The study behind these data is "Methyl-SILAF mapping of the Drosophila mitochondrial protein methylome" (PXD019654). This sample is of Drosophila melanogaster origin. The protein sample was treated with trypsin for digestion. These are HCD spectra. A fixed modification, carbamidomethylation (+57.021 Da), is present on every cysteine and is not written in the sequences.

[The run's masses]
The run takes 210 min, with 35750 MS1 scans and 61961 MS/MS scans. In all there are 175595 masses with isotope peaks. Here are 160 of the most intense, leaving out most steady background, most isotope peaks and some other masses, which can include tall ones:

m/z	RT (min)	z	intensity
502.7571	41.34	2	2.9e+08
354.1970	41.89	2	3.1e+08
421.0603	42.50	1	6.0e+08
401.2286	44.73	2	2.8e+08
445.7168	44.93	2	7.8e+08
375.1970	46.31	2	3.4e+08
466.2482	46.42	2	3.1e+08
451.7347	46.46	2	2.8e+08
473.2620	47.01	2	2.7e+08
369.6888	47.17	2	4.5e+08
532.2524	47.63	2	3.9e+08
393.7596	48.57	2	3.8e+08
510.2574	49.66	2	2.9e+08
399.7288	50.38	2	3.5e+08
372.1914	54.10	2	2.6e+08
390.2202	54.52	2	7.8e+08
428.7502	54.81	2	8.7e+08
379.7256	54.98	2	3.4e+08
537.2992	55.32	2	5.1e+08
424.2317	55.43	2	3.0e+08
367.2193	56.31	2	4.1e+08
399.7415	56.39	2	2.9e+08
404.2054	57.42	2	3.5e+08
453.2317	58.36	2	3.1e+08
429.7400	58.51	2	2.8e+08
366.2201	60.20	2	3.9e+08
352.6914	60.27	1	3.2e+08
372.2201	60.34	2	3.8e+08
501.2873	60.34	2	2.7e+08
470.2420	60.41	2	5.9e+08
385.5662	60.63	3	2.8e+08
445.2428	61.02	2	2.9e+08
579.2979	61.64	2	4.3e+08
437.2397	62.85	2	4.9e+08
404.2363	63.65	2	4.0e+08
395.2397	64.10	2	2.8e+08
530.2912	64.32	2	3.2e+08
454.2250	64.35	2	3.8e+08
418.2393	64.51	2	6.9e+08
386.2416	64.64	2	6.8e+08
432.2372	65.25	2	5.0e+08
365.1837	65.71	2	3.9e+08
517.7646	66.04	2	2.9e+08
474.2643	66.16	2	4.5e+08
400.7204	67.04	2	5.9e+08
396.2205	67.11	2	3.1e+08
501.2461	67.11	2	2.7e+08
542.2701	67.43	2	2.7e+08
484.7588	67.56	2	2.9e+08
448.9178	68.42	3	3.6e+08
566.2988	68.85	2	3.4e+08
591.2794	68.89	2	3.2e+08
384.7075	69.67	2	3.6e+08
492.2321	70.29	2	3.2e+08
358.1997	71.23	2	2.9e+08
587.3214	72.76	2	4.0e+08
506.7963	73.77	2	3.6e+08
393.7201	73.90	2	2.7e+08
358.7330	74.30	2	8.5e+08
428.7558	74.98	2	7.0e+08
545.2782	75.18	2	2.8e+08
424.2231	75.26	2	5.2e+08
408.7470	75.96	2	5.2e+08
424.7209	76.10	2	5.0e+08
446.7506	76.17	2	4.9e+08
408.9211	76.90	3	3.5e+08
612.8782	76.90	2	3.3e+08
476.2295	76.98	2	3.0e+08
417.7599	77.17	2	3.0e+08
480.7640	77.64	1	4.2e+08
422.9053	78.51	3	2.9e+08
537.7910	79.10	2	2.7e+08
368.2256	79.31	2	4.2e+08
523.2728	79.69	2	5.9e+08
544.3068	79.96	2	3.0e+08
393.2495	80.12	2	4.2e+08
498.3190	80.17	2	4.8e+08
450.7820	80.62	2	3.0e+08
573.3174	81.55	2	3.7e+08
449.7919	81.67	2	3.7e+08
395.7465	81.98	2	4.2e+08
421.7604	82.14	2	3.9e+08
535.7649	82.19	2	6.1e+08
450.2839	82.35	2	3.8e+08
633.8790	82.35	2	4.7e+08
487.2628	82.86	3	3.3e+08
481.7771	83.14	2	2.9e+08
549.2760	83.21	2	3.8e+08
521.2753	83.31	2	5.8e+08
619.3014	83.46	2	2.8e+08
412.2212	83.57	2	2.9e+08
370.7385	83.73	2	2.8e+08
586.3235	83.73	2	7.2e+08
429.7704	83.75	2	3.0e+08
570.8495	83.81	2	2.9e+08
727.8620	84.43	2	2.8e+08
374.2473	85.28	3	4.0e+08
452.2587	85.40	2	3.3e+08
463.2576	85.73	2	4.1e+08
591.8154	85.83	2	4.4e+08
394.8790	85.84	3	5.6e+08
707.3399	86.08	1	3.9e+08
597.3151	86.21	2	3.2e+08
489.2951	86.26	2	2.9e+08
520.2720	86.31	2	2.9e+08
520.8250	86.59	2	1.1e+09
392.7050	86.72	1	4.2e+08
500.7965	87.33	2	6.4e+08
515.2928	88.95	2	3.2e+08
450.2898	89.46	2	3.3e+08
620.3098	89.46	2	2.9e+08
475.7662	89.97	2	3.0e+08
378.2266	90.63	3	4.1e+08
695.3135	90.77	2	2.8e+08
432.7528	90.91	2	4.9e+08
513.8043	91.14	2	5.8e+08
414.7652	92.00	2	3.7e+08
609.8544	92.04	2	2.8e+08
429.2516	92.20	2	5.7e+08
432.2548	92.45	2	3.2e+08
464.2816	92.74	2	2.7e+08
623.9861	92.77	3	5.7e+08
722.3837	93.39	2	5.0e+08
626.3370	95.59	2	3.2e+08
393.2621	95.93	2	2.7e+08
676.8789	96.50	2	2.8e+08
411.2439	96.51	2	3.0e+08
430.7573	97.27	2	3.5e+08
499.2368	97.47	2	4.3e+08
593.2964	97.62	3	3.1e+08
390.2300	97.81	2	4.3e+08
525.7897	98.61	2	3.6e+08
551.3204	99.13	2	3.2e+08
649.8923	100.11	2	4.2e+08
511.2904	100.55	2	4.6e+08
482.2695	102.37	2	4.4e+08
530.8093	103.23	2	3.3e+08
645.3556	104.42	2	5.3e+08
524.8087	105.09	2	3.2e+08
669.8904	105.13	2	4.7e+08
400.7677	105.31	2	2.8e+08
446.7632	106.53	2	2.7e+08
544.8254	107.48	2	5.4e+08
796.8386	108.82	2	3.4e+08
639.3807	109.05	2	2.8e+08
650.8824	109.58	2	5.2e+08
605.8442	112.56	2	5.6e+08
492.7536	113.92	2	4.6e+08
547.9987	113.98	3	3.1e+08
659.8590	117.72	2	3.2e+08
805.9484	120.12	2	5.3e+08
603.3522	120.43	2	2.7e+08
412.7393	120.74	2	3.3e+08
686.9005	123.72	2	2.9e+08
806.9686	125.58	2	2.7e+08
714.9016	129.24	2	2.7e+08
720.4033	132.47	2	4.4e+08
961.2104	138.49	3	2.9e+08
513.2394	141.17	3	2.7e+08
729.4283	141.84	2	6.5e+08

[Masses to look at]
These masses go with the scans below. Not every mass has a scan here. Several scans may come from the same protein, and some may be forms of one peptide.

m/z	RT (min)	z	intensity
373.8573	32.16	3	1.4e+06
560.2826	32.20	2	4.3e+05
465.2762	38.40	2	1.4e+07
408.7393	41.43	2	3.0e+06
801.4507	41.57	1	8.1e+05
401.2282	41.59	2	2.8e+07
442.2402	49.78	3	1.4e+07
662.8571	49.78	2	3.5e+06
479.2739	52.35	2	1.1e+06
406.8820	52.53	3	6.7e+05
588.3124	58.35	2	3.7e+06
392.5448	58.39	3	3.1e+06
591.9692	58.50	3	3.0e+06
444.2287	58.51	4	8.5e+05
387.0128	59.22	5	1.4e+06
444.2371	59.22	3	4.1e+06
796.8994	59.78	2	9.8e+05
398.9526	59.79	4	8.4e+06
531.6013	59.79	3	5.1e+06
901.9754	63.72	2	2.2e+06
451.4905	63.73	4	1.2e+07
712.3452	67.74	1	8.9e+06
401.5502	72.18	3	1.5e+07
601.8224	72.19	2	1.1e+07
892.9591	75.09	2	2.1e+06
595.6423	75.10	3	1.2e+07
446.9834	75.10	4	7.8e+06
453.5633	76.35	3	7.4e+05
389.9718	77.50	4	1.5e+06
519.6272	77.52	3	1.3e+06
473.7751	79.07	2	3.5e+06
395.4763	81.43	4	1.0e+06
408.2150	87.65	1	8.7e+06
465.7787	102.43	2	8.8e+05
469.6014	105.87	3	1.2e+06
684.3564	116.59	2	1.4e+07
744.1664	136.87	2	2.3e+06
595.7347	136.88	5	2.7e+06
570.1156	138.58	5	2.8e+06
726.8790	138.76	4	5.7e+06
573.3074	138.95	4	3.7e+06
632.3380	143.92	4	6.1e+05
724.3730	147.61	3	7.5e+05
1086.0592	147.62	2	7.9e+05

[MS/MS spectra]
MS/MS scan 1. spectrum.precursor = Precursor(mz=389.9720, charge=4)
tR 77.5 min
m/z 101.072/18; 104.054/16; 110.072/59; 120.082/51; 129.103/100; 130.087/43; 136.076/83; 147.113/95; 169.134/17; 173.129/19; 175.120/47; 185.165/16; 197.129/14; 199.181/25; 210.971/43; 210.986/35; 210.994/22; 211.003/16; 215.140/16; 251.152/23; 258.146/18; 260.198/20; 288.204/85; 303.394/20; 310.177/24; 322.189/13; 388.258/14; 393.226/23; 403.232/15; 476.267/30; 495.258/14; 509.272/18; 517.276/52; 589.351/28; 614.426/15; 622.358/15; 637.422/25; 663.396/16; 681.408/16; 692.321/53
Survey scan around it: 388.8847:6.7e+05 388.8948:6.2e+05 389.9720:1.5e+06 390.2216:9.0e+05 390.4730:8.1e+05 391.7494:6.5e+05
Annotation: y(1) 147.113; y(4) 509.272; y(5) 622.358; y(1)-H2O 129.103; y(1)-NH3 130.087; y(2)-NH3 258.146; a(2) 199.181; int. LHA 322.189; imm Q 101.072; imm H 110.072; imm Y 136.076
Likeliest peptide: ILHAYTHVLAYQK (fairly high)

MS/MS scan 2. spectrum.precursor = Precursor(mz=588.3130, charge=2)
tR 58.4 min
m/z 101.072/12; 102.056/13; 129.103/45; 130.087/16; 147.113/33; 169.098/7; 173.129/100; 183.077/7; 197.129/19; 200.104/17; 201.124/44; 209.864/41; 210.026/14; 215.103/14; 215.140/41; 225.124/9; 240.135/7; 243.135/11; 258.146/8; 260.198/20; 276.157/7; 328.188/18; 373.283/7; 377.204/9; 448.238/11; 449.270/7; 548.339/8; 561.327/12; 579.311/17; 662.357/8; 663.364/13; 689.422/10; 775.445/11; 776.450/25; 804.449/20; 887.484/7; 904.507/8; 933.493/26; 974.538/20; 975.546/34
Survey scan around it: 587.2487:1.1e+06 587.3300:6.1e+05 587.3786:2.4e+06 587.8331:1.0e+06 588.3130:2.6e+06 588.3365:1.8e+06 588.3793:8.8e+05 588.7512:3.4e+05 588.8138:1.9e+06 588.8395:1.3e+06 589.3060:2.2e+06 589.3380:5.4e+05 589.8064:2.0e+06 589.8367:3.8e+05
Annotation: y(1) 147.113; y(2) 276.157; y(3) 377.204; y(4) 448.238; y(5) 561.327; y(6) 689.422; y(7) 804.449; y(8) 933.493; b(2) 243.135; y(1)-H2O 129.103; y(1)-NH3 130.087; y(2)-H2O 258.146; b(2)-H2O 225.124; a(1) 102.056; a(2) 215.140; p-H2O++ 579.311
Likeliest peptide: ELEDKLATEK (high)

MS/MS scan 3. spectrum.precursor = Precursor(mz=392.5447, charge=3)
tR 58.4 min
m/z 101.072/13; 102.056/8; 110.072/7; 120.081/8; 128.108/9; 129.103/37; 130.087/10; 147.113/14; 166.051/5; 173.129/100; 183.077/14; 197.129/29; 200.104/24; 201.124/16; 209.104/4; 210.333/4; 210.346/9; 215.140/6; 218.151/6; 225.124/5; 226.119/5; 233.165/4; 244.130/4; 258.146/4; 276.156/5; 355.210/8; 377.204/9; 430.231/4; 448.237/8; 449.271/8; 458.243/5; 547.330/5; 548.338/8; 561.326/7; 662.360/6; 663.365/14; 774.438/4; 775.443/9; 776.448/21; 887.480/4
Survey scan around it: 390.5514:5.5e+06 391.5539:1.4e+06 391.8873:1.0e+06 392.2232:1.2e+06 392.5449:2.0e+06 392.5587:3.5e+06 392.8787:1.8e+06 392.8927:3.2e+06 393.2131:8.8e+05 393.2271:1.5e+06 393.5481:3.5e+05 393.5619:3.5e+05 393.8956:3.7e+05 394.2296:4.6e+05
Same neutral mass as scan 2, at another charge and at about the same time. Shared peaks include that scan's y(1), y(2), y(3), y(4) and y(5).
Annotation: y(1) 147.113; y(2) 276.156; y(3) 377.204; y(4) 448.237; y(5) 561.326; y(1)-H2O 129.103; y(1)-NH3 130.087; y(2)-H2O 258.146; y(4)-H2O 430.231; y(8)-H2O++ 458.243; b(2)-H2O 225.124; a(1) 102.056; a(2) 215.140
Likeliest peptide: ELEDKLATEK (high)

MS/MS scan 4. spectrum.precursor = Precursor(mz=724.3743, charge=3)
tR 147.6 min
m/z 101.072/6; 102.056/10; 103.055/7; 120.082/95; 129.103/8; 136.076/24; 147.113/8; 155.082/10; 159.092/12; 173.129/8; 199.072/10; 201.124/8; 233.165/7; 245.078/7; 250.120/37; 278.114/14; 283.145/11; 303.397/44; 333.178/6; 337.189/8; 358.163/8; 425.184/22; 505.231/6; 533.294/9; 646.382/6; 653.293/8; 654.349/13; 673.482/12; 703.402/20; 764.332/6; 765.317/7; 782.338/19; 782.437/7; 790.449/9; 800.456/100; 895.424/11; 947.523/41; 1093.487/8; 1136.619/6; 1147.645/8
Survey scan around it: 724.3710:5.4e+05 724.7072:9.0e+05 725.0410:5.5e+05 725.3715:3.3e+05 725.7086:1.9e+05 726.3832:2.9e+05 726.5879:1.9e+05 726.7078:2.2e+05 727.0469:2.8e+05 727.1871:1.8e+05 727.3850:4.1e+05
Annotation: y(1) 147.113; y(3) 333.178; y(5) 533.294; y(6) 646.382; y(7) 703.402; y(8) 800.456; y(9) 947.523; y(11) 1147.645; b(2) 278.114; b(3) 425.184; b(5) 653.293; b(6) 782.338; b(7) 895.424; y(1)-H2O 129.103; y(8)-H2O 782.437; b(6)-H2O 764.332; b(6)-NH3 765.317; b(9)-H2O 1093.487; a(2) 250.120; int. PG 155.082; int. SI-CO 173.129; int. SI 201.124; int. DE 245.078; int. IDE 358.163; int. FIDE 505.231; imm E 102.056; imm F 120.082; imm Y 136.076
Likeliest peptide: NYFIDEIESIFPGLSLADK (high)

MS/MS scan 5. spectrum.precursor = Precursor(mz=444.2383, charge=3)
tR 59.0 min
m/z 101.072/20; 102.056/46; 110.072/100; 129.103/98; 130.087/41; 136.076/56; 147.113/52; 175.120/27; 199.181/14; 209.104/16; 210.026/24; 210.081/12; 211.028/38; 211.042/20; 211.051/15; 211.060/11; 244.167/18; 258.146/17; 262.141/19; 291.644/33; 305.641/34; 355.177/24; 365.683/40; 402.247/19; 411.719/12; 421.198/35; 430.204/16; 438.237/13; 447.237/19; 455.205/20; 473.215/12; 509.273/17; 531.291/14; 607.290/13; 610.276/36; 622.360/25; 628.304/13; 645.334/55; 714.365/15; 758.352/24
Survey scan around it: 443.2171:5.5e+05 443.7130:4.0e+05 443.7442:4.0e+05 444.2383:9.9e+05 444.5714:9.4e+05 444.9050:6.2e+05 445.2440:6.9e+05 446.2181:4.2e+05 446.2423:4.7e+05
Relative to scan 1, the neutral mass is about 226.17 Da lighter. Shared peaks include scan 1's y(1), y(4) and y(5).
Annotation: y(1) 147.113; y(3) 438.237; y(4) 509.273; y(5) 622.360; b(2) 209.104; b(4) 473.215; b(5) 610.276; b(5)++ 305.641; b(6)++ 355.177; b(7)++ 411.719; b(8)++ 447.237; y(1)-H2O 129.103; y(1)-NH3 130.087; y(2)-NH3 258.146; b(4)-H2O 455.205; imm Q 101.072; imm H 110.072; imm Y 136.076
Likeliest peptide: HAYTHVLAYQK (high)

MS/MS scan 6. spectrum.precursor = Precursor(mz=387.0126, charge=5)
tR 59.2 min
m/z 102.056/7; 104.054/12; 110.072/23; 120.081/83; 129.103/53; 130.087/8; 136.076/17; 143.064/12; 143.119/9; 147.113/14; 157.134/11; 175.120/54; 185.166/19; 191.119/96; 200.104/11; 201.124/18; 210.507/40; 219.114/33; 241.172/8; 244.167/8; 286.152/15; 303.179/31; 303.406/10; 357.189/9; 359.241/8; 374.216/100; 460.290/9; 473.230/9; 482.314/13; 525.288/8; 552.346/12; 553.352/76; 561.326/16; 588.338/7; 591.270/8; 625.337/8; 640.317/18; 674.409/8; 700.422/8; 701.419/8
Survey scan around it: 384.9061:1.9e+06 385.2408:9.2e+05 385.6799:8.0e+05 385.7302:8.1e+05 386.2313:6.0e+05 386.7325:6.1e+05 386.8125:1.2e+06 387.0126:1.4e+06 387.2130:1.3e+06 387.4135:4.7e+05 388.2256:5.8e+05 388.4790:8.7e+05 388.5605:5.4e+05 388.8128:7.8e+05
Annotation: y(1) 175.120; y(2) 303.179; y(3) 374.216; y(2)-NH3 286.152; y(3)-NH3 357.189; imm E 102.056; imm H 110.072
Likeliest peptide: KQAEAHADHIKDIVAQR at M+1 (low)

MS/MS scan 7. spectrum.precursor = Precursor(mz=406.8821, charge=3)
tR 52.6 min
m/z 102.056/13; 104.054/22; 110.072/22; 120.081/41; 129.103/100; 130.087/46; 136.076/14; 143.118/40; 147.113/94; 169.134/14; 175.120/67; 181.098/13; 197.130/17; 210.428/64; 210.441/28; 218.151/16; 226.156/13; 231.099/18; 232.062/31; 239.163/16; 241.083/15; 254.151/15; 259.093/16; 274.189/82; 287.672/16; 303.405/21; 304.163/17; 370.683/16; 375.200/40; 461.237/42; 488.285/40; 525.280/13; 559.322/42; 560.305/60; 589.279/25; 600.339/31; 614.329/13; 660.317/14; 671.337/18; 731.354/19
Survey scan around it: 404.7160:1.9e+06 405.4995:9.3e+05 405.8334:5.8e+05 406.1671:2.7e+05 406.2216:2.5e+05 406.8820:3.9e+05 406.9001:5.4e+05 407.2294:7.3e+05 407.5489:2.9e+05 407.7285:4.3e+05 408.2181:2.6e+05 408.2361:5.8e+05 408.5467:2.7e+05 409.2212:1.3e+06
Annotation: y(1) 175.120; y(2) 304.163; y(3) 375.200; y(4) 488.285; y(5) 559.322; b(5) 589.279; b(6) 660.317; b(7) 731.354; b(5)-CH4SO 525.280; imm E 102.056; imm M 104.054
Likeliest peptide: LRGM[Oxidation]DAALAER (high)

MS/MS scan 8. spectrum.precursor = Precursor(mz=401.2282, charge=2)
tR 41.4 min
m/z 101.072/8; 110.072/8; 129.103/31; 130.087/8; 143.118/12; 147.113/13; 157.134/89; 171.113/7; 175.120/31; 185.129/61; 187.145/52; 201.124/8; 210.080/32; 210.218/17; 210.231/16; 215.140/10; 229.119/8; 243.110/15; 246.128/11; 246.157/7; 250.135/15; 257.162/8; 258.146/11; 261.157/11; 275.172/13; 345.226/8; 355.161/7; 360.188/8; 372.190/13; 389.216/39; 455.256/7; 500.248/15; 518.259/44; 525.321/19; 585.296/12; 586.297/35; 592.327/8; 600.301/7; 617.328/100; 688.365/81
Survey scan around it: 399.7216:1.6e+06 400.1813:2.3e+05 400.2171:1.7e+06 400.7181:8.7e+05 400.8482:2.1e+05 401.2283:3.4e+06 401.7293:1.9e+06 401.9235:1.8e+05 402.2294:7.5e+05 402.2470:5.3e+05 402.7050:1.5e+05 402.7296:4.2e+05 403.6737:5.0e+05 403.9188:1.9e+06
Annotation: y(1) 147.113; y(2) 275.172; y(3) 389.216; y(4) 518.259; y(5) 617.328; y(6) 688.365; b(2) 185.129; y(1)-H2O 129.103; y(1)-NH3 130.087; y(2)-H2O 257.162; y(2)-NH3 258.146; y(3)-NH3 372.190; y(4)-H2O 500.248; y(5)-NH3 600.301; a(2) 157.134; int. AV-CO 143.118; int. AV 171.113; int. VE-CO 201.124; int. VE 229.119; int. NQ 243.110; imm Q 101.072
Likeliest peptide: LAVENQK (high)

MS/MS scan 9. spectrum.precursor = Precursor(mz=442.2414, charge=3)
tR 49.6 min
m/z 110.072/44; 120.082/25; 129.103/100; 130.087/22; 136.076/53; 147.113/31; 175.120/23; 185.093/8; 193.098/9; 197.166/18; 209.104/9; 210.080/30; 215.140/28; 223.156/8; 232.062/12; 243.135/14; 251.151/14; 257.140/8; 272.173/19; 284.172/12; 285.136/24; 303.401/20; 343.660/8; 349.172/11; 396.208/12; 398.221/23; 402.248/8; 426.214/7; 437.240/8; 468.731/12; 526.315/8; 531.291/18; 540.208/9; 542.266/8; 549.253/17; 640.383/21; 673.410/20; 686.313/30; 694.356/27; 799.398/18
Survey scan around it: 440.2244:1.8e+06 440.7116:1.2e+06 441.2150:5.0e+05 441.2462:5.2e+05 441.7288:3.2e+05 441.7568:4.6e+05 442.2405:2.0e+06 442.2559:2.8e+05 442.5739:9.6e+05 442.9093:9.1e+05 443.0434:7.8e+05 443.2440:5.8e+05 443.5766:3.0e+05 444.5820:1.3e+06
Annotation: y(1) 147.113; y(3) 349.172; y(5) 549.253; y(6) 686.313; y(6)++ 343.660; y(7) 799.398; y(8)++ 468.731; y(9)++ 542.266; b(4) 526.315; y(1)-H2O 129.103; y(1)-NH3 130.087; int. IFH 398.221; imm H 110.072; imm F 120.082
Likeliest peptide: KIFHIHAESDK (high)

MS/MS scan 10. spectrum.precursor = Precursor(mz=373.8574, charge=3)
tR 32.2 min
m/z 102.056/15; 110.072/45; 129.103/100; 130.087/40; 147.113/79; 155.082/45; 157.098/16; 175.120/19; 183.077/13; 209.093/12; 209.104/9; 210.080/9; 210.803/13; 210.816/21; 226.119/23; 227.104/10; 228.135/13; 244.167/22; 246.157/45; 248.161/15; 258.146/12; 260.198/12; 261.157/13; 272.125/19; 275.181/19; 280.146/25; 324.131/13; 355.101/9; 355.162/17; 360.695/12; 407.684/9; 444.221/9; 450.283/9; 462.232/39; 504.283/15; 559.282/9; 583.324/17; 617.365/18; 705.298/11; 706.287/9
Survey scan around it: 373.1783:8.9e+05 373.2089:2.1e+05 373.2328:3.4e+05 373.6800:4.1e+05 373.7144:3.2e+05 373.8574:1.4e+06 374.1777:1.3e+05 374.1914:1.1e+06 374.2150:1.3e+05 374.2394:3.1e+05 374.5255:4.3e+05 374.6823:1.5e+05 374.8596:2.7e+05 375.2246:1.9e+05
Annotation: y(1) 147.113; y(2) 260.198; y(5) 583.324; y(6)++ 360.695; y(1)-H2O 129.103; y(1)-NH3 130.087; b(2)-NH3 183.077; b(7)-H2O 705.298; b(7)-NH3 706.287; int. AEA 272.125; int. HAD 324.131; imm E 102.056; imm H 110.072
Likeliest peptide: QAEAHADHIK (fairly high)

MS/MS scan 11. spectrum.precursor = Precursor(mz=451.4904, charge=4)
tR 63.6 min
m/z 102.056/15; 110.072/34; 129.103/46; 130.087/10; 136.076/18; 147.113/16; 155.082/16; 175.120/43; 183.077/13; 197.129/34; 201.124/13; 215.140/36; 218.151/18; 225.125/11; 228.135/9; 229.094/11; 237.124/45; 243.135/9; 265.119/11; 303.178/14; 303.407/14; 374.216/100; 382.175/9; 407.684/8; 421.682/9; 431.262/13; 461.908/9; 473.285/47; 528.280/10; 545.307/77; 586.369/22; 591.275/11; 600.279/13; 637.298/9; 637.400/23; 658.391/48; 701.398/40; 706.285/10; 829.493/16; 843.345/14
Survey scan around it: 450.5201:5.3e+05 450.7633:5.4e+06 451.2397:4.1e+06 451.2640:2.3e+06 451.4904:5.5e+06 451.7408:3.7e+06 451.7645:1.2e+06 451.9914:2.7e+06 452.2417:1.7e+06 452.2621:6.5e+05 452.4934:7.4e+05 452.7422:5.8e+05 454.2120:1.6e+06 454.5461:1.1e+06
Annotation: y(1) 175.120; y(2) 303.178; y(3) 374.216; y(4) 473.285; y(5) 586.369; y(6) 701.398; y(7) 829.493; b(2)-NH3 183.077; b(4)-H2O 382.175; b(7)-NH3 706.285; b(8)-NH3 843.345; b(8)-H2O++ 421.682; b(11)-NH3++ 600.279; imm E 102.056; imm H 110.072
Likeliest peptide: QAEAHADHIKDIVAQR at M+1 (fairly high)

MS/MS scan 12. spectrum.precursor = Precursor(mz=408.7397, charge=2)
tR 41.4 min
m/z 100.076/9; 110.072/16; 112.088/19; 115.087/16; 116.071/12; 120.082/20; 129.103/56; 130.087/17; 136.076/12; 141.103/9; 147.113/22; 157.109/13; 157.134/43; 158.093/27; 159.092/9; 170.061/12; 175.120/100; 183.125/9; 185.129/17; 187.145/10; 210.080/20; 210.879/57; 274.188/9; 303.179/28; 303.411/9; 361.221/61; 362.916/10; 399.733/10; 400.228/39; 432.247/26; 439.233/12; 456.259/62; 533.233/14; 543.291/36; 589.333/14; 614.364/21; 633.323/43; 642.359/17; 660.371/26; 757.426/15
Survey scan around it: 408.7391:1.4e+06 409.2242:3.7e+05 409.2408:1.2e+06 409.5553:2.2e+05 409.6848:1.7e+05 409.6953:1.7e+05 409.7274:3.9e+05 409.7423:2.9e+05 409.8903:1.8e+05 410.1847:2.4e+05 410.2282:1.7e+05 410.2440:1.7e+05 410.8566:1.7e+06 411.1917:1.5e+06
Annotation: y(1) 175.120; y(2) 274.188; y(3) 361.221; y(5) 589.333; y(6) 660.371; b(4) 456.259; b(5) 543.291; b(6) 642.359; y(1)-H2O 157.109; y(1)-NH3 158.093; b(4)-NH3 439.233; a(6) 614.364; p-H2O++ 399.733; p-NH3++ 400.228; int. AI-CO 157.134; int. AI 185.129; imm R-NH3 112.088
Likeliest peptide: RAIDSVR (high)

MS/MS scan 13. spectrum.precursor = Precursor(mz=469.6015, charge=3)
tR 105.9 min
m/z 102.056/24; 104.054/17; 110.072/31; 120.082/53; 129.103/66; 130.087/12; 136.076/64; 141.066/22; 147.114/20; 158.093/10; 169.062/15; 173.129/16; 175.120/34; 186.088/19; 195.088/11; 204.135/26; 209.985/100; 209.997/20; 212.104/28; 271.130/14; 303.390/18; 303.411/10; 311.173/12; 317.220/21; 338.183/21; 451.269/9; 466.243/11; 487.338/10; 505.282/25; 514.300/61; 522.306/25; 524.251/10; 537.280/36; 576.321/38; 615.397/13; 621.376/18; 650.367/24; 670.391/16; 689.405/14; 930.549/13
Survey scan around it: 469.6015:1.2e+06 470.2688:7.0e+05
Annotation: y(1) 147.114; y(2) 204.135; y(3) 317.220; y(5) 505.282; y(6) 576.321; y(7) 689.405; y(9) 930.549; b(2) 186.088; y(1)-H2O 129.103; y(1)-NH3 130.087; b(2)-NH3 169.062; b(10)-NH3++ 537.280; a(2) 158.093; imm M 104.054; imm Y 136.076
Likeliest peptide: ANYKLQLAGMLGK (high)
Likely co-fragmented peptide: SLHIAVIGVPNVGK [z=3] - b(3) 338.183; b(4) 451.269; y(5) 514.300; b(5) 522.306; b(6) 621.376; y(7) 670.391

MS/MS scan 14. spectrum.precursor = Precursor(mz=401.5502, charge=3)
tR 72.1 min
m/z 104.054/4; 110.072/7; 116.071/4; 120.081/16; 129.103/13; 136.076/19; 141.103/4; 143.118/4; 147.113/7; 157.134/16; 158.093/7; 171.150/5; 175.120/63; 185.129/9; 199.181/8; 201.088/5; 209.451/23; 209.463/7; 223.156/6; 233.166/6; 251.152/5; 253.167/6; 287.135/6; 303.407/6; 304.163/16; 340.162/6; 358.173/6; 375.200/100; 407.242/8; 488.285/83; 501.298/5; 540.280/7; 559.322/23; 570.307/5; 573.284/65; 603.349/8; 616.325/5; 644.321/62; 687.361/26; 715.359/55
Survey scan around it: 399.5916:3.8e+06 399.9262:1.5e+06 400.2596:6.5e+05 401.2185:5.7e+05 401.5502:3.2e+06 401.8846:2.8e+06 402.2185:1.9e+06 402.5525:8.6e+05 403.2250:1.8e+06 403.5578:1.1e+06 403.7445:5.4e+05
Compared with scan 7, this peptide measures about 16.00 Da lighter. Recurring here: that scan's y(1), y(2), y(3), y(4) and y(5). Shifted by that mass: scan 7's b(5) to 573.284, b(6) to 644.321, b(7) to 715.359.
Annotation: y(1) 175.120; y(2) 304.163; y(3) 375.200; y(4) 488.285; y(5) 559.322; b(5) 573.284; b(6) 644.321; b(7) 715.359; y(1)-NH3 158.093; y(2)-NH3 287.135; y(3)-NH3 358.173; b(2)-NH3 253.167; a(6) 616.325; a(7) 687.361; int. AL-CO 157.134; int. AL 185.129; int. AE 201.088; imm M 104.054
Likeliest peptide: LRGMDAALAER (high)

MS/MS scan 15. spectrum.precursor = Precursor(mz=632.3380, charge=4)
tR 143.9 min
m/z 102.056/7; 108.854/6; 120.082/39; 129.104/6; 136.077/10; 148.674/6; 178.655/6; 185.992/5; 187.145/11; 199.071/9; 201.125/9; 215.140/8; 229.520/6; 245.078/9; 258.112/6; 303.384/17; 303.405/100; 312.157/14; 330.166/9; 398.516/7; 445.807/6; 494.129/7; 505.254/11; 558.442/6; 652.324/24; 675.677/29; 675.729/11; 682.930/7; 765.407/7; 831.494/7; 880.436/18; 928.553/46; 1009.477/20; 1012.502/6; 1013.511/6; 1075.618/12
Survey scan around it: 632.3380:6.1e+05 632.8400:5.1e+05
Annotation: y(8) 831.494; y(9) 928.553; y(10) 1075.618; b(4) 505.254; b(5) 652.324; b(6) 765.407; b(7) 880.436; b(8) 1009.477; y(1)-H2O 129.104; int. IES-H2O 312.157; int. IES 330.166; imm E 102.056; imm F 120.082; imm Y 136.077
Likeliest peptide: ARNYFIDEIESIFPGLSLADKK (fairly high)

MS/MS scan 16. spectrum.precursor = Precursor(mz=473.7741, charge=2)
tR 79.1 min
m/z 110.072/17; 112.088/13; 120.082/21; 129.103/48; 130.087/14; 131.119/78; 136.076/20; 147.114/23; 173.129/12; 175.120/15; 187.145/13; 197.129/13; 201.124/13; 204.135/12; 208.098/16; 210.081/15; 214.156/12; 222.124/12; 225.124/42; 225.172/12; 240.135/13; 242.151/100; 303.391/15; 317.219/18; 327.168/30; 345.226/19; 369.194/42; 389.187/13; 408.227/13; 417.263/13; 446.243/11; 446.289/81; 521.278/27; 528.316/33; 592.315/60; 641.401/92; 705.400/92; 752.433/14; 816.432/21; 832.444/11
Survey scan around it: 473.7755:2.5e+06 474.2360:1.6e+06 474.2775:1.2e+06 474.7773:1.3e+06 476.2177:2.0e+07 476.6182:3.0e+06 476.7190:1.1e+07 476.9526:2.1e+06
Compared with scan 13, this peptide measures about 460.25 Da lighter. The peaks in common include that scan's y(1), y(2) and y(3).
Annotation: y(1) 147.114; y(2) 204.135; y(3) 317.219; y(5) 521.278; y(6) 592.315; y(7) 705.400; b(2) 242.151; y(1)-H2O 129.103; y(1)-NH3 130.087; y(4)-H2O 446.243; y(6)-CH4SO 528.316; y(7)-CH4SO 641.401; y(8)-NH3 816.432; b(2)-NH3 225.124; a(2) 214.156; int. LAGM[Oxidation] 389.187
Likeliest peptide: LQLAGM[Oxidation]LGK (high)

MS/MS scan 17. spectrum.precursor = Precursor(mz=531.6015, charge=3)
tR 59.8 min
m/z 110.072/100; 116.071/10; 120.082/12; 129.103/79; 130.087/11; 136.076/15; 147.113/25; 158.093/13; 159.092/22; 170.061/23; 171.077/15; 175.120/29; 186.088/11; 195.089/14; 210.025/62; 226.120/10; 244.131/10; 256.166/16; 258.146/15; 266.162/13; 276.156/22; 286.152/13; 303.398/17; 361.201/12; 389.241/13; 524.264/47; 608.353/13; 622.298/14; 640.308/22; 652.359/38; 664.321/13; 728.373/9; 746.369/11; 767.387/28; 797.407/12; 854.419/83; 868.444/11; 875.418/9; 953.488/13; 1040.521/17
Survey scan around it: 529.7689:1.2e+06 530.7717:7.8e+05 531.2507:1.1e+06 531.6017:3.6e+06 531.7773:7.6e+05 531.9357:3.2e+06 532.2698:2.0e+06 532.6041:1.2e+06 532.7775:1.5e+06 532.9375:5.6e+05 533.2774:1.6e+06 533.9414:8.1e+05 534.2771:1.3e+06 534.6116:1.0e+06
Annotation: y(1) 175.120; y(2) 361.201; y(3) 524.264; y(4) 652.359; y(5) 767.387; y(6) 854.419; y(7) 953.488; y(8) 1040.521; y(11)++ 664.321; y(12)++ 728.373; b(2) 266.162; b(6) 640.308; y(1)-NH3 158.093; b(6)-H2O 622.298; int. KD 244.131; int. ASV 258.146; imm H 110.072; imm Y 136.076; imm W 159.092
Likeliest peptide: HKDTASVSDKYWR (high)

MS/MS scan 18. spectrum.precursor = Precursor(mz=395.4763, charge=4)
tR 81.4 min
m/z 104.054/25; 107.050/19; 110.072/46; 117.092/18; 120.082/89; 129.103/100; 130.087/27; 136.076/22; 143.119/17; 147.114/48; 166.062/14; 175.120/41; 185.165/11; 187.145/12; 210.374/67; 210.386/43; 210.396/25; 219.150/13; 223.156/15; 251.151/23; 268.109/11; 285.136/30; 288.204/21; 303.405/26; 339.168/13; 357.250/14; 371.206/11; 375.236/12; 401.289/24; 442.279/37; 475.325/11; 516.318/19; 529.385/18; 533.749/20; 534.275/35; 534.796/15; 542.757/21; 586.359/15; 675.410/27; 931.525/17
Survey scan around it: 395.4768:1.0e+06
Annotation: y(1) 175.120; y(2) 288.204; y(3) 401.289; y(4) 529.385; y(8) 931.525; y(9)++ 534.796; imm H 110.072; imm F 120.082
Likeliest peptide: IFHIHAESDKLLR (high)

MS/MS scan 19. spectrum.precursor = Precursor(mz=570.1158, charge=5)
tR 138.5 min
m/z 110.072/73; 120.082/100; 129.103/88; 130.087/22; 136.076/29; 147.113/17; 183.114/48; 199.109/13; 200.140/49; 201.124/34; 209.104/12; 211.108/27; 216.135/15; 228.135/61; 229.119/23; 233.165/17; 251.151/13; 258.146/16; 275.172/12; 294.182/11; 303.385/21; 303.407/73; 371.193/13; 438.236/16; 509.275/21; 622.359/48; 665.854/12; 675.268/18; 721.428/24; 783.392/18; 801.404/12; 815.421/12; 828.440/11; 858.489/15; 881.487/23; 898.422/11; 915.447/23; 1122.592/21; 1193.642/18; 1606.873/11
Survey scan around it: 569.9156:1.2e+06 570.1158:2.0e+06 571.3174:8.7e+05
Annotation: y(1) 147.113; y(2) 275.172; y(3) 438.236; y(4) 509.275; y(5) 622.359; y(6) 721.428; y(7) 858.489; y(9) 1122.592; y(10) 1193.642; y(11)++ 665.854; b(2) 228.135; y(1)-H2O 129.103; y(1)-NH3 130.087; y(2)-NH3 258.146; b(2)-NH3 211.108; b(7)-NH3 783.392; a(2) 200.140; int. LS-H2O 183.114; int. LS 201.124; int. HA 209.104; int. SK 216.135; int. DL 229.119; int. LH 251.151; imm H 110.072; imm F 120.082; imm Y 136.076
Likeliest peptide: LNLSKEDLDLFILHAYTHVLAYQK at M+2 (fairly high)

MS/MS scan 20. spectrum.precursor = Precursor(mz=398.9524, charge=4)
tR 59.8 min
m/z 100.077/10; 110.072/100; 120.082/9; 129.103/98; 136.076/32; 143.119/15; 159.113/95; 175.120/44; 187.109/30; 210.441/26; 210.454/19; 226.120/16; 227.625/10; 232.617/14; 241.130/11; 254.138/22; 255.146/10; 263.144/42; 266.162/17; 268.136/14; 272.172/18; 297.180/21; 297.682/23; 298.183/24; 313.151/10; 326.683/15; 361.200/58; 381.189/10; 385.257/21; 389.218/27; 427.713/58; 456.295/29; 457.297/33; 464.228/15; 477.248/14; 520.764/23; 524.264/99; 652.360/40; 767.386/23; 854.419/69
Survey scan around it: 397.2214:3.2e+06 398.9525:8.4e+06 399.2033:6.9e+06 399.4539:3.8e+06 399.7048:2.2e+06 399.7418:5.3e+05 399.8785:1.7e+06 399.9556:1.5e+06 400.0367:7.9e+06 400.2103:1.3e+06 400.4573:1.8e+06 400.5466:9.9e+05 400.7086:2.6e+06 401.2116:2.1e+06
Same neutral mass as scan 17, in a different charge state and at about the same time. Recurring here: scan 17's b(2), y(1), y(2), y(3), y(4), y(5) and y(6).
Annotation: y(1) 175.120; y(2) 361.200; y(3) 524.264; y(4) 652.360; y(4)++ 326.683; y(5) 767.386; y(6) 854.419; y(6)++ 427.713; y(7)++ 477.248; y(8)++ 520.764; b(2) 266.162; b(3) 381.189; b(4)-H2O 464.228; b(4)-H2O++ 232.617; b(5)-H2O++ 268.136; int. SV-CO 159.113; int. SV 187.109; imm H 110.072; imm Y 136.076
Likeliest peptide: HKDTASVSDKYWR (high)

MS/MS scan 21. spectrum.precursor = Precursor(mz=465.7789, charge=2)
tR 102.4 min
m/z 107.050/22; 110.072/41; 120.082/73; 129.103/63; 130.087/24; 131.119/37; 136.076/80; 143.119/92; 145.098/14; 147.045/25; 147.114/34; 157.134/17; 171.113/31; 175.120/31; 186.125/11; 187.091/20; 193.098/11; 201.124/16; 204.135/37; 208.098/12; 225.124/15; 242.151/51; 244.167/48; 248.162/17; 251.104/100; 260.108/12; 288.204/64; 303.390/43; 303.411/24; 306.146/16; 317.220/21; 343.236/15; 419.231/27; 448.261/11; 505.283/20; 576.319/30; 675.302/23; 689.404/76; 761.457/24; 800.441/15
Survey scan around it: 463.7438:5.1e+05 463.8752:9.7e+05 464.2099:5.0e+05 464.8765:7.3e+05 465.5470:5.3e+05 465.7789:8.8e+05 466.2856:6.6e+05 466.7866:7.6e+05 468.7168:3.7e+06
Compared with scan 16, this peptide measures about 15.99 Da lighter. Recurring here: scan 16's b(2), y(1), y(2) and y(3). Shifted by that mass: that scan's y(5) to 505.283, y(6) to 576.319, y(7) to 689.404.
Annotation: y(1) 147.114; y(2) 204.135; y(3) 317.220; y(4) 448.261; y(5) 505.283; y(6) 576.319; y(7) 689.404; b(2) 242.151; y(1)-H2O 129.103; y(1)-NH3 130.087; y(2)-H2O 186.125; y(8)-NH3 800.441; b(2)-NH3 225.124; int. AGM 260.108
Likeliest peptide: LQLAGMLGK (high)

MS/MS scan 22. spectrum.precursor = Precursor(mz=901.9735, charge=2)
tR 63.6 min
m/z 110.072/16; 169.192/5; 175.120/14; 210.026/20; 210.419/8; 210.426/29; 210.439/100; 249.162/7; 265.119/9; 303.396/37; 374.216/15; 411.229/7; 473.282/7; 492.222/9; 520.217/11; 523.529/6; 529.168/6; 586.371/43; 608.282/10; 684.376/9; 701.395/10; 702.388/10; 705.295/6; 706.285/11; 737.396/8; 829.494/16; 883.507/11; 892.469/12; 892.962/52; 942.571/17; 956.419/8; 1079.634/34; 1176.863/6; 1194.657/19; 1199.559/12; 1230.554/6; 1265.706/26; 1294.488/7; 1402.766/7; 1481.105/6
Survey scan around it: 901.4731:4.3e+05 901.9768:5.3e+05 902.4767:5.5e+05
Annotation: y(1) 175.120; y(3) 374.216; y(4) 473.282; y(5) 586.371; y(6) 701.395; y(7) 829.494; y(8) 942.571; y(9) 1079.634; y(10) 1194.657; y(11) 1265.706; y(12) 1402.766; y(13)++ 737.396; b(6) 608.282; y(6)-NH3 684.376; b(5)-NH3 520.217; b(7)-H2O 705.295; b(7)-NH3 706.285; b(9)-NH3 956.419; b(11)-NH3 1199.559; p-H2O++ 892.469; p-NH3++ 892.962; imm H 110.072
Likeliest peptide: QAEAHADHIKDIVAQR at M+1 (high)

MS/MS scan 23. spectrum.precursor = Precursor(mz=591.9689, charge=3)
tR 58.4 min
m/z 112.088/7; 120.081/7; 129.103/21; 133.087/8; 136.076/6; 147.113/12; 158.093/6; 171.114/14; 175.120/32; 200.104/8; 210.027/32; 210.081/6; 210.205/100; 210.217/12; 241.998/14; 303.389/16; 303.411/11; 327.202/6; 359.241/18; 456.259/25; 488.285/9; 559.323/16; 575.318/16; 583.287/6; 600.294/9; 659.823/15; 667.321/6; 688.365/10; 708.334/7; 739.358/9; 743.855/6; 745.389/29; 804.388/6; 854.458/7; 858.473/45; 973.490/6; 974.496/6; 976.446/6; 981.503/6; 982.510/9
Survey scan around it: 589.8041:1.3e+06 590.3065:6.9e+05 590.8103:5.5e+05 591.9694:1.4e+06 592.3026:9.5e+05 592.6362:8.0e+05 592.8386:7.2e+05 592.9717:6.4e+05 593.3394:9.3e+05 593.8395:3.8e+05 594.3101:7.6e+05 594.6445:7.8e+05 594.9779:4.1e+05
Annotation: y(1) 175.120; y(3) 359.241; y(4) 488.285; y(5) 575.318; y(7) 804.388; y(9) 976.446; y(12)++ 659.823; b(4) 456.259; b(11)++ 600.294; b(13)++ 708.334; b(14)++ 743.855; y(1)-NH3 158.093; imm R-NH3 112.088
Likeliest peptide: RAIDSVRGDNDSEALR (high)

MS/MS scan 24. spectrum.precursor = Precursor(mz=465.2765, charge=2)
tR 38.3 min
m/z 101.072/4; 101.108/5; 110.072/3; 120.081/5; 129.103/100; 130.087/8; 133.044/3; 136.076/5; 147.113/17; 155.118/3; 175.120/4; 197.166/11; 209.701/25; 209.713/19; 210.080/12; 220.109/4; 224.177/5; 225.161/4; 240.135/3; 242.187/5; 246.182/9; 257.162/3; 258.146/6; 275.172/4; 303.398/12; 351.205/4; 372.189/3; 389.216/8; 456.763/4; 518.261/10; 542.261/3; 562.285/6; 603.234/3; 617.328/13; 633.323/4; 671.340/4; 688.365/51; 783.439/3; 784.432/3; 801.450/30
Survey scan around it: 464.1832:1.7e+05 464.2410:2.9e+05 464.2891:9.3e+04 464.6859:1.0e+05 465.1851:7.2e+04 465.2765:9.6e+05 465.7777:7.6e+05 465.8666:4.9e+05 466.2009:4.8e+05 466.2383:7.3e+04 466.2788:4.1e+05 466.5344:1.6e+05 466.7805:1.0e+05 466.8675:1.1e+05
Compared with scan 8, the neutral mass is about 128.10 Da heavier. Recurring here: scan 8's y(1), y(2), y(3), y(4), y(5) and y(6).
Annotation: y(1) 147.113; y(2) 275.172; y(3) 389.216; y(4) 518.261; y(5) 617.328; y(6) 688.365; y(7) 801.450; b(2) 242.187; b(7) 783.439; y(1)-H2O 129.103; y(1)-NH3 130.087; y(2)-H2O 257.162; y(2)-NH3 258.146; y(3)-NH3 372.189; y(6)-NH3 671.340; b(2)-H2O 224.177; b(2)-NH3 225.161; a(1) 101.108; p-NH3++ 456.763; imm Q 101.072
Likeliest peptide: KLAVENQK (high)

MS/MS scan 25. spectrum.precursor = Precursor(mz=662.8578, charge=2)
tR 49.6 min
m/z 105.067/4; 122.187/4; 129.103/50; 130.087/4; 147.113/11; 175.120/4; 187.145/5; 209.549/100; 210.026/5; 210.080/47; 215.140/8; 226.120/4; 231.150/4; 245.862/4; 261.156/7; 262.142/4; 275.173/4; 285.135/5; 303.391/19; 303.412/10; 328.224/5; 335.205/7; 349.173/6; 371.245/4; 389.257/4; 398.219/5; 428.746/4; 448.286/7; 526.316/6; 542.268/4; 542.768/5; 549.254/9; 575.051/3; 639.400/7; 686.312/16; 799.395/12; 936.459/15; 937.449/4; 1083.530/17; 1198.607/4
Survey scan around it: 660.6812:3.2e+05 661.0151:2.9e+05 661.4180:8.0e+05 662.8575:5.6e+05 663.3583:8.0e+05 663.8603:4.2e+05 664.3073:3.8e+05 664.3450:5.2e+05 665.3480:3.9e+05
Same neutral mass as scan 9, at another charge and at about the same time. Shared peaks include scan 9's b(4), y(1), y(3), y(5), y(6), y(7) and y(9)++.
Annotation: y(1) 147.113; y(2) 262.142; y(3) 349.173; y(5) 549.254; y(6) 686.312; y(7) 799.395; y(8) 936.459; y(9) 1083.530; y(9)++ 542.268; b(3) 389.257; b(4) 526.316; b(5) 639.400; y(1)-H2O 129.103; y(1)-NH3 130.087; b(3)-H2O 371.245; int. IFH 398.219; y(9)++ iso1 542.768
Likeliest peptide: KIFHIHAESDK (high)

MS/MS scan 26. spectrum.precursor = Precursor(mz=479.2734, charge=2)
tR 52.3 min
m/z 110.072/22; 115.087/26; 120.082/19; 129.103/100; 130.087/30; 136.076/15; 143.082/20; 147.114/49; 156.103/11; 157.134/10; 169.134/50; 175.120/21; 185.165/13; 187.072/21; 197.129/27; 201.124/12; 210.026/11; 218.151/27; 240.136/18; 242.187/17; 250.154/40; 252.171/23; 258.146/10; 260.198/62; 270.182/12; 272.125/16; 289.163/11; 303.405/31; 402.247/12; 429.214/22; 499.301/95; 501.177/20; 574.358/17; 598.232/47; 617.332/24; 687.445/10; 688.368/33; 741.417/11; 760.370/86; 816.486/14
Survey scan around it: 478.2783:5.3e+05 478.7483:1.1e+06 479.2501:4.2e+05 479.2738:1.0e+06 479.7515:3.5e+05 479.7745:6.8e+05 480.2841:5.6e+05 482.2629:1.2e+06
Annotation: no ion series assigned
Likeliest peptide: no peptide assigned

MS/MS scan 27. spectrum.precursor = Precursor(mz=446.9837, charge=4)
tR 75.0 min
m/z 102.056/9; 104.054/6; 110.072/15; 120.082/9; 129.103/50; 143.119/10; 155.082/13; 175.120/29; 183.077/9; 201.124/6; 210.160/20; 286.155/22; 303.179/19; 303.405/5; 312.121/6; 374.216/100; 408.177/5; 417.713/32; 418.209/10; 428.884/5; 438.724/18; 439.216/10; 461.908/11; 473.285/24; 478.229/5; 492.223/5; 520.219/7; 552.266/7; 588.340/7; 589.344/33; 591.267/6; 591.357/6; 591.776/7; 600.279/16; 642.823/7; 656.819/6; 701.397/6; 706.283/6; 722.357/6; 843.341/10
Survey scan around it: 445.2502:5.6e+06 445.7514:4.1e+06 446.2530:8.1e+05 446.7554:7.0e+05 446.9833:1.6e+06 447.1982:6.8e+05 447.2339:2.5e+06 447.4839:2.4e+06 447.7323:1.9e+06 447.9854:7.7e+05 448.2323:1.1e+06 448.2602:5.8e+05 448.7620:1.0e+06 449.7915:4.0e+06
Annotation: y(1) 175.120; y(2) 303.179; y(3) 374.216; y(4) 473.285; y(6) 701.397; b(2) 183.077; b(3) 312.121; b(5) 520.219; b(7) 706.283; b(8) 843.341; b(11)++ 600.279; b(12)++ 656.819; y(2)-NH3 286.155; b(11)-H2O++ 591.267; a(2) 155.082; a(5) 492.223; imm E 102.056; imm H 110.072
Likeliest peptide: [Gln->pyro-Glu]-QAEAHADHIKDIVAQR (high)

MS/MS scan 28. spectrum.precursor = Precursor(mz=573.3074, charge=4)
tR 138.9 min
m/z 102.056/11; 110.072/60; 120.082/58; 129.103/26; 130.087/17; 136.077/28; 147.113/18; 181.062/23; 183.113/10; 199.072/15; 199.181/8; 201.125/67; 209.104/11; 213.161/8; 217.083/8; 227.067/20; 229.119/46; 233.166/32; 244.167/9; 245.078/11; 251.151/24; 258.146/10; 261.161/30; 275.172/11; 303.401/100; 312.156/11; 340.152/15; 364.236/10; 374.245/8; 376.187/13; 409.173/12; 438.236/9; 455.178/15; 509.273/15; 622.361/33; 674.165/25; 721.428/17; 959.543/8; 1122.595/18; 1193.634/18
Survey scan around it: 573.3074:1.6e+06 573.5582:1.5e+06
Annotation: y(1) 147.113; y(2) 275.172; y(3) 438.236; y(4) 509.273; y(5) 622.361; y(6) 721.428; y(8) 959.543; y(9) 1122.595; y(10) 1193.634; b(2) 245.078; y(1)-H2O 129.103; y(1)-NH3 130.087; y(2)-NH3 258.146; b(2)-H2O 227.067; b(3)-H2O 340.152; b(4)-H2O 455.178; a(1) 102.056; a(2) 217.083; int. DL-CO 201.125; int. HA 209.104; int. VL 213.161; int. DL 229.119; int. LF-CO 233.166; int. LH 251.151; int. LF 261.161; int. ILH 364.236; int. LFI 374.245; int. DLF 376.187; imm H 110.072; imm F 120.082; imm Y 136.077
Likeliest peptide: EDLDLFILHAYTHVLAYQK at M+1 (high)

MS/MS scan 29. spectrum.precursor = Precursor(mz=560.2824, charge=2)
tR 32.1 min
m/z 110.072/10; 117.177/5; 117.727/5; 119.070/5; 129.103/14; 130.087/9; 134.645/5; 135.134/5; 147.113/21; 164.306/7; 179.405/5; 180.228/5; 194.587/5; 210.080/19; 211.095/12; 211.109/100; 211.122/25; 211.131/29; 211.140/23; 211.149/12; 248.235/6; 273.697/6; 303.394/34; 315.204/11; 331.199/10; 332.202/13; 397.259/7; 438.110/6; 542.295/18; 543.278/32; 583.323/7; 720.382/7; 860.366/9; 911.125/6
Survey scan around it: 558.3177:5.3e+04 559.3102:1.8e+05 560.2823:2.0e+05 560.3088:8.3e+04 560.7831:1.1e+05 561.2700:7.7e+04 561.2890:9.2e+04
Annotation: y(1) 147.113; y(3) 397.259; y(5) 583.323; y(6) 720.382; b(8) 860.366; y(1)-H2O 129.103; y(1)-NH3 130.087; imm H 110.072
Likeliest peptide: QAEAHADHIK (fairly high)

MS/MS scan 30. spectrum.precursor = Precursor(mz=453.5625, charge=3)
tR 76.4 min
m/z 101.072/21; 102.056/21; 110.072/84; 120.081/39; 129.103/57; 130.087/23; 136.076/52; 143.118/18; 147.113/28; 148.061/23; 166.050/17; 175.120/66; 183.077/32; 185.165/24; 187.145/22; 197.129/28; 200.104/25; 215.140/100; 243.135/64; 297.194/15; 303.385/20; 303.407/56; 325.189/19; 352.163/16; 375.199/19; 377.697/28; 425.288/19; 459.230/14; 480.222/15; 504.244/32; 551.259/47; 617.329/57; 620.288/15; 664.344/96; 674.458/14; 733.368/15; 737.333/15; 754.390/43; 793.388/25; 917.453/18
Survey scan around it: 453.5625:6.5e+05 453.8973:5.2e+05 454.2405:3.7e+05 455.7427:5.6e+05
Annotation: y(1) 175.120; y(3) 375.199; y(4) 504.244; y(5) 617.329; y(6) 754.390; y(6)++ 377.697; y(7) 917.453; y(7)++ 459.230; b(2) 200.104; b(2)-NH3 183.077; imm Q 101.072; imm E 102.056; imm H 110.072; imm Y 136.076
Likeliest peptide: AQLEYHLEAER (high)

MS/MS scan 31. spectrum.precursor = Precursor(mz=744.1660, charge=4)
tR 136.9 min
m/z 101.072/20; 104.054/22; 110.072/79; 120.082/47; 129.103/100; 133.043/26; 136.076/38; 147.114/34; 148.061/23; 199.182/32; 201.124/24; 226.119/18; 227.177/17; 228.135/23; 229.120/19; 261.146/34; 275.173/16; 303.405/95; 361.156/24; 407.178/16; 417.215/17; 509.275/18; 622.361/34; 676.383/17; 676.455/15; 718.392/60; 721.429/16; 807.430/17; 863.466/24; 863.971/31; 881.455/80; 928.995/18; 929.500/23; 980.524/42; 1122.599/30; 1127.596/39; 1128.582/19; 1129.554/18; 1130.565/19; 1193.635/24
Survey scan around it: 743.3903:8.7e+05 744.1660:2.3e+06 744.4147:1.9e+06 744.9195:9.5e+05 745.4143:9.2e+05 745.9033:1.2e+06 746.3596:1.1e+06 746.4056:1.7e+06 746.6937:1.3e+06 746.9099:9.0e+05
Annotation: y(1) 147.114; y(2) 275.173; y(4) 509.275; y(5) 622.361; y(6) 721.429; y(9) 1122.599; y(10) 1193.635; y(1)-H2O 129.103; imm Q 101.072; imm H 110.072; imm F 120.082; imm Y 136.076
Likeliest peptide: KLNLSKEDLDLFILHAYTHVLAYQK at M+1 (low); else KLN[Deamidated]LSKEDLDLFILHAYTHVLAYQK (very low)
The extra dalton could be deamidation or an isotope peak.

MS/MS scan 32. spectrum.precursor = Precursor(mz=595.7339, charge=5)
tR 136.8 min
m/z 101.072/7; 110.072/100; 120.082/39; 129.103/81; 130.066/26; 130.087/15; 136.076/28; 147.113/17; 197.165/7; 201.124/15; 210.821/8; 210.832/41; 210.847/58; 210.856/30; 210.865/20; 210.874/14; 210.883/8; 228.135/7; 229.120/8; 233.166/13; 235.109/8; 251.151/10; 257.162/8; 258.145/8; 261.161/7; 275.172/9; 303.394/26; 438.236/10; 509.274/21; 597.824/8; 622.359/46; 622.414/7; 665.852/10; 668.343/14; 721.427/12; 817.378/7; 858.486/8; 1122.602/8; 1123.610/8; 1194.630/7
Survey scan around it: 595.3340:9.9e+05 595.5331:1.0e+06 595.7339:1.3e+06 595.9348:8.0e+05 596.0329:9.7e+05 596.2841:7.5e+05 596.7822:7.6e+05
Annotation: y(1) 147.113; y(2) 275.172; y(3) 438.236; y(4) 509.274; y(5) 622.359; y(6) 721.427; y(7) 858.486; y(9) 1122.602; y(11)++ 665.852; y(1)-H2O 129.103; y(1)-NH3 130.087; y(2)-H2O 257.162; y(2)-NH3 258.145; int. LS 201.124; int. LN 228.135; int. DL 229.120; int. LF-CO 233.166; int. AY 235.109; int. LH 251.151; int. LF 261.161; imm Q 101.072; imm H 110.072; imm F 120.082; imm Y 136.076; y(9) iso1 1123.610
Likeliest peptide: KLNLSKEDLDLFILHAYTHVLAYQK at M+2 (medium); else KLN[Deamidated]LSKEDLDLFILHAYTHVLAYQK at M+1 (very low)
The extra dalton could be deamidation or an isotope peak.

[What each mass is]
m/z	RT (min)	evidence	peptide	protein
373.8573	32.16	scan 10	QAEAHADHIK	Mitofilin
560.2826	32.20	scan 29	QAEAHADHIK	Mitofilin
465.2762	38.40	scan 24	KLAVENQK	Mitofilin
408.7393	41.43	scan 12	RAIDSVR	Mitofilin
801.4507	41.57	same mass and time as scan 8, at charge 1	LAVENQK	Mitofilin
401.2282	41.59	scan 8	LAVENQK	Mitofilin
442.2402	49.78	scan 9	KIFHIHAESDK	Mitofilin
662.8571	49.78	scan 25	KIFHIHAESDK	Mitofilin
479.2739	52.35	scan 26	unassigned	-
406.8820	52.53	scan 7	LRGM[Oxidation]DAALAER	Mitofilin
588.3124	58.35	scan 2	ELEDKLATEK	Mitofilin
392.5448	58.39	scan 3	ELEDKLATEK	Mitofilin
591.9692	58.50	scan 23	RAIDSVRGDNDSEALR	Mitofilin
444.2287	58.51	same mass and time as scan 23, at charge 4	RAIDSVRGDNDSEALR	Mitofilin
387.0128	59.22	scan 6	KQAEAHADHIKDIVAQR at M+1 (uncertain)	Mitofilin, if the peptide is right
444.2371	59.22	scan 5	HAYTHVLAYQK	Mitofilin
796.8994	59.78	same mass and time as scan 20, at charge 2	HKDTASVSDKYWR	Mitofilin
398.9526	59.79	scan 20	HKDTASVSDKYWR	Mitofilin
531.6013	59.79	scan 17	HKDTASVSDKYWR	Mitofilin
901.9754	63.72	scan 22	QAEAHADHIKDIVAQR at M+1	Mitofilin
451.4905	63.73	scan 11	QAEAHADHIKDIVAQR at M+1	Mitofilin
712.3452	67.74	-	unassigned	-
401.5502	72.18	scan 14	LRGMDAALAER	Mitofilin
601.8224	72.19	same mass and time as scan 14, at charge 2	LRGMDAALAER	Mitofilin
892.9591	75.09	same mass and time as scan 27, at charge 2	[Gln->pyro-Glu]-QAEAHADHIKDIVAQR	Mitofilin
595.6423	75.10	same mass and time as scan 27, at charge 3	[Gln->pyro-Glu]-QAEAHADHIKDIVAQR	Mitofilin
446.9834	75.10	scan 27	[Gln->pyro-Glu]-QAEAHADHIKDIVAQR	Mitofilin
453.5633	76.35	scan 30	AQLEYHLEAER	Mitofilin
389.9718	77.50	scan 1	ILHAYTHVLAYQK	Mitofilin
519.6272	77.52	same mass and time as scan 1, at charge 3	ILHAYTHVLAYQK	Mitofilin
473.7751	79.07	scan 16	LQLAGM[Oxidation]LGK	Mitofilin
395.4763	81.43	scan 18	IFHIHAESDKLLR	Mitofilin
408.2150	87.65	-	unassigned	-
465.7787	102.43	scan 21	LQLAGMLGK	Mitofilin
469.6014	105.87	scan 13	ANYKLQLAGMLGK	Mitofilin
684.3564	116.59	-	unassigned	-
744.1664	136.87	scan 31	KLNLSKEDLDLFILHAYTHVLAYQK at M+1 (uncertain)	Mitofilin
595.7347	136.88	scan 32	KLNLSKEDLDLFILHAYTHVLAYQK at M+2 (uncertain)	Mitofilin
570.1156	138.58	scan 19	LNLSKEDLDLFILHAYTHVLAYQK at M+2	Mitofilin
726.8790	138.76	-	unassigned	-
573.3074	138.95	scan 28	EDLDLFILHAYTHVLAYQK at M+1	Mitofilin
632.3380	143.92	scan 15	ARNYFIDEIESIFPGLSLADKK	Mitofilin
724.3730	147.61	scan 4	NYFIDEIESIFPGLSLADK	Mitofilin
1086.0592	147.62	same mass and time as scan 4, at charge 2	NYFIDEIESIFPGLSLADK	Mitofilin

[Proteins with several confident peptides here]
- Scans 1, 2, 3, 4, 5, 7, 8, 9, 10, 11, 12, 13, 14, 15, 16, 17, 18, 19, 20, 21, 22, 23, 24, 25, 27, 28, 29, 30, 31 and 32: 21 peptides of MICOS complex subunit Mic60 (Mitofilin, P91928). These scans cover residues 342-354, 359-404, 419-445, 447-468, 474-489 and 500-533 of its 739 residues. Scan 6 may belong here too.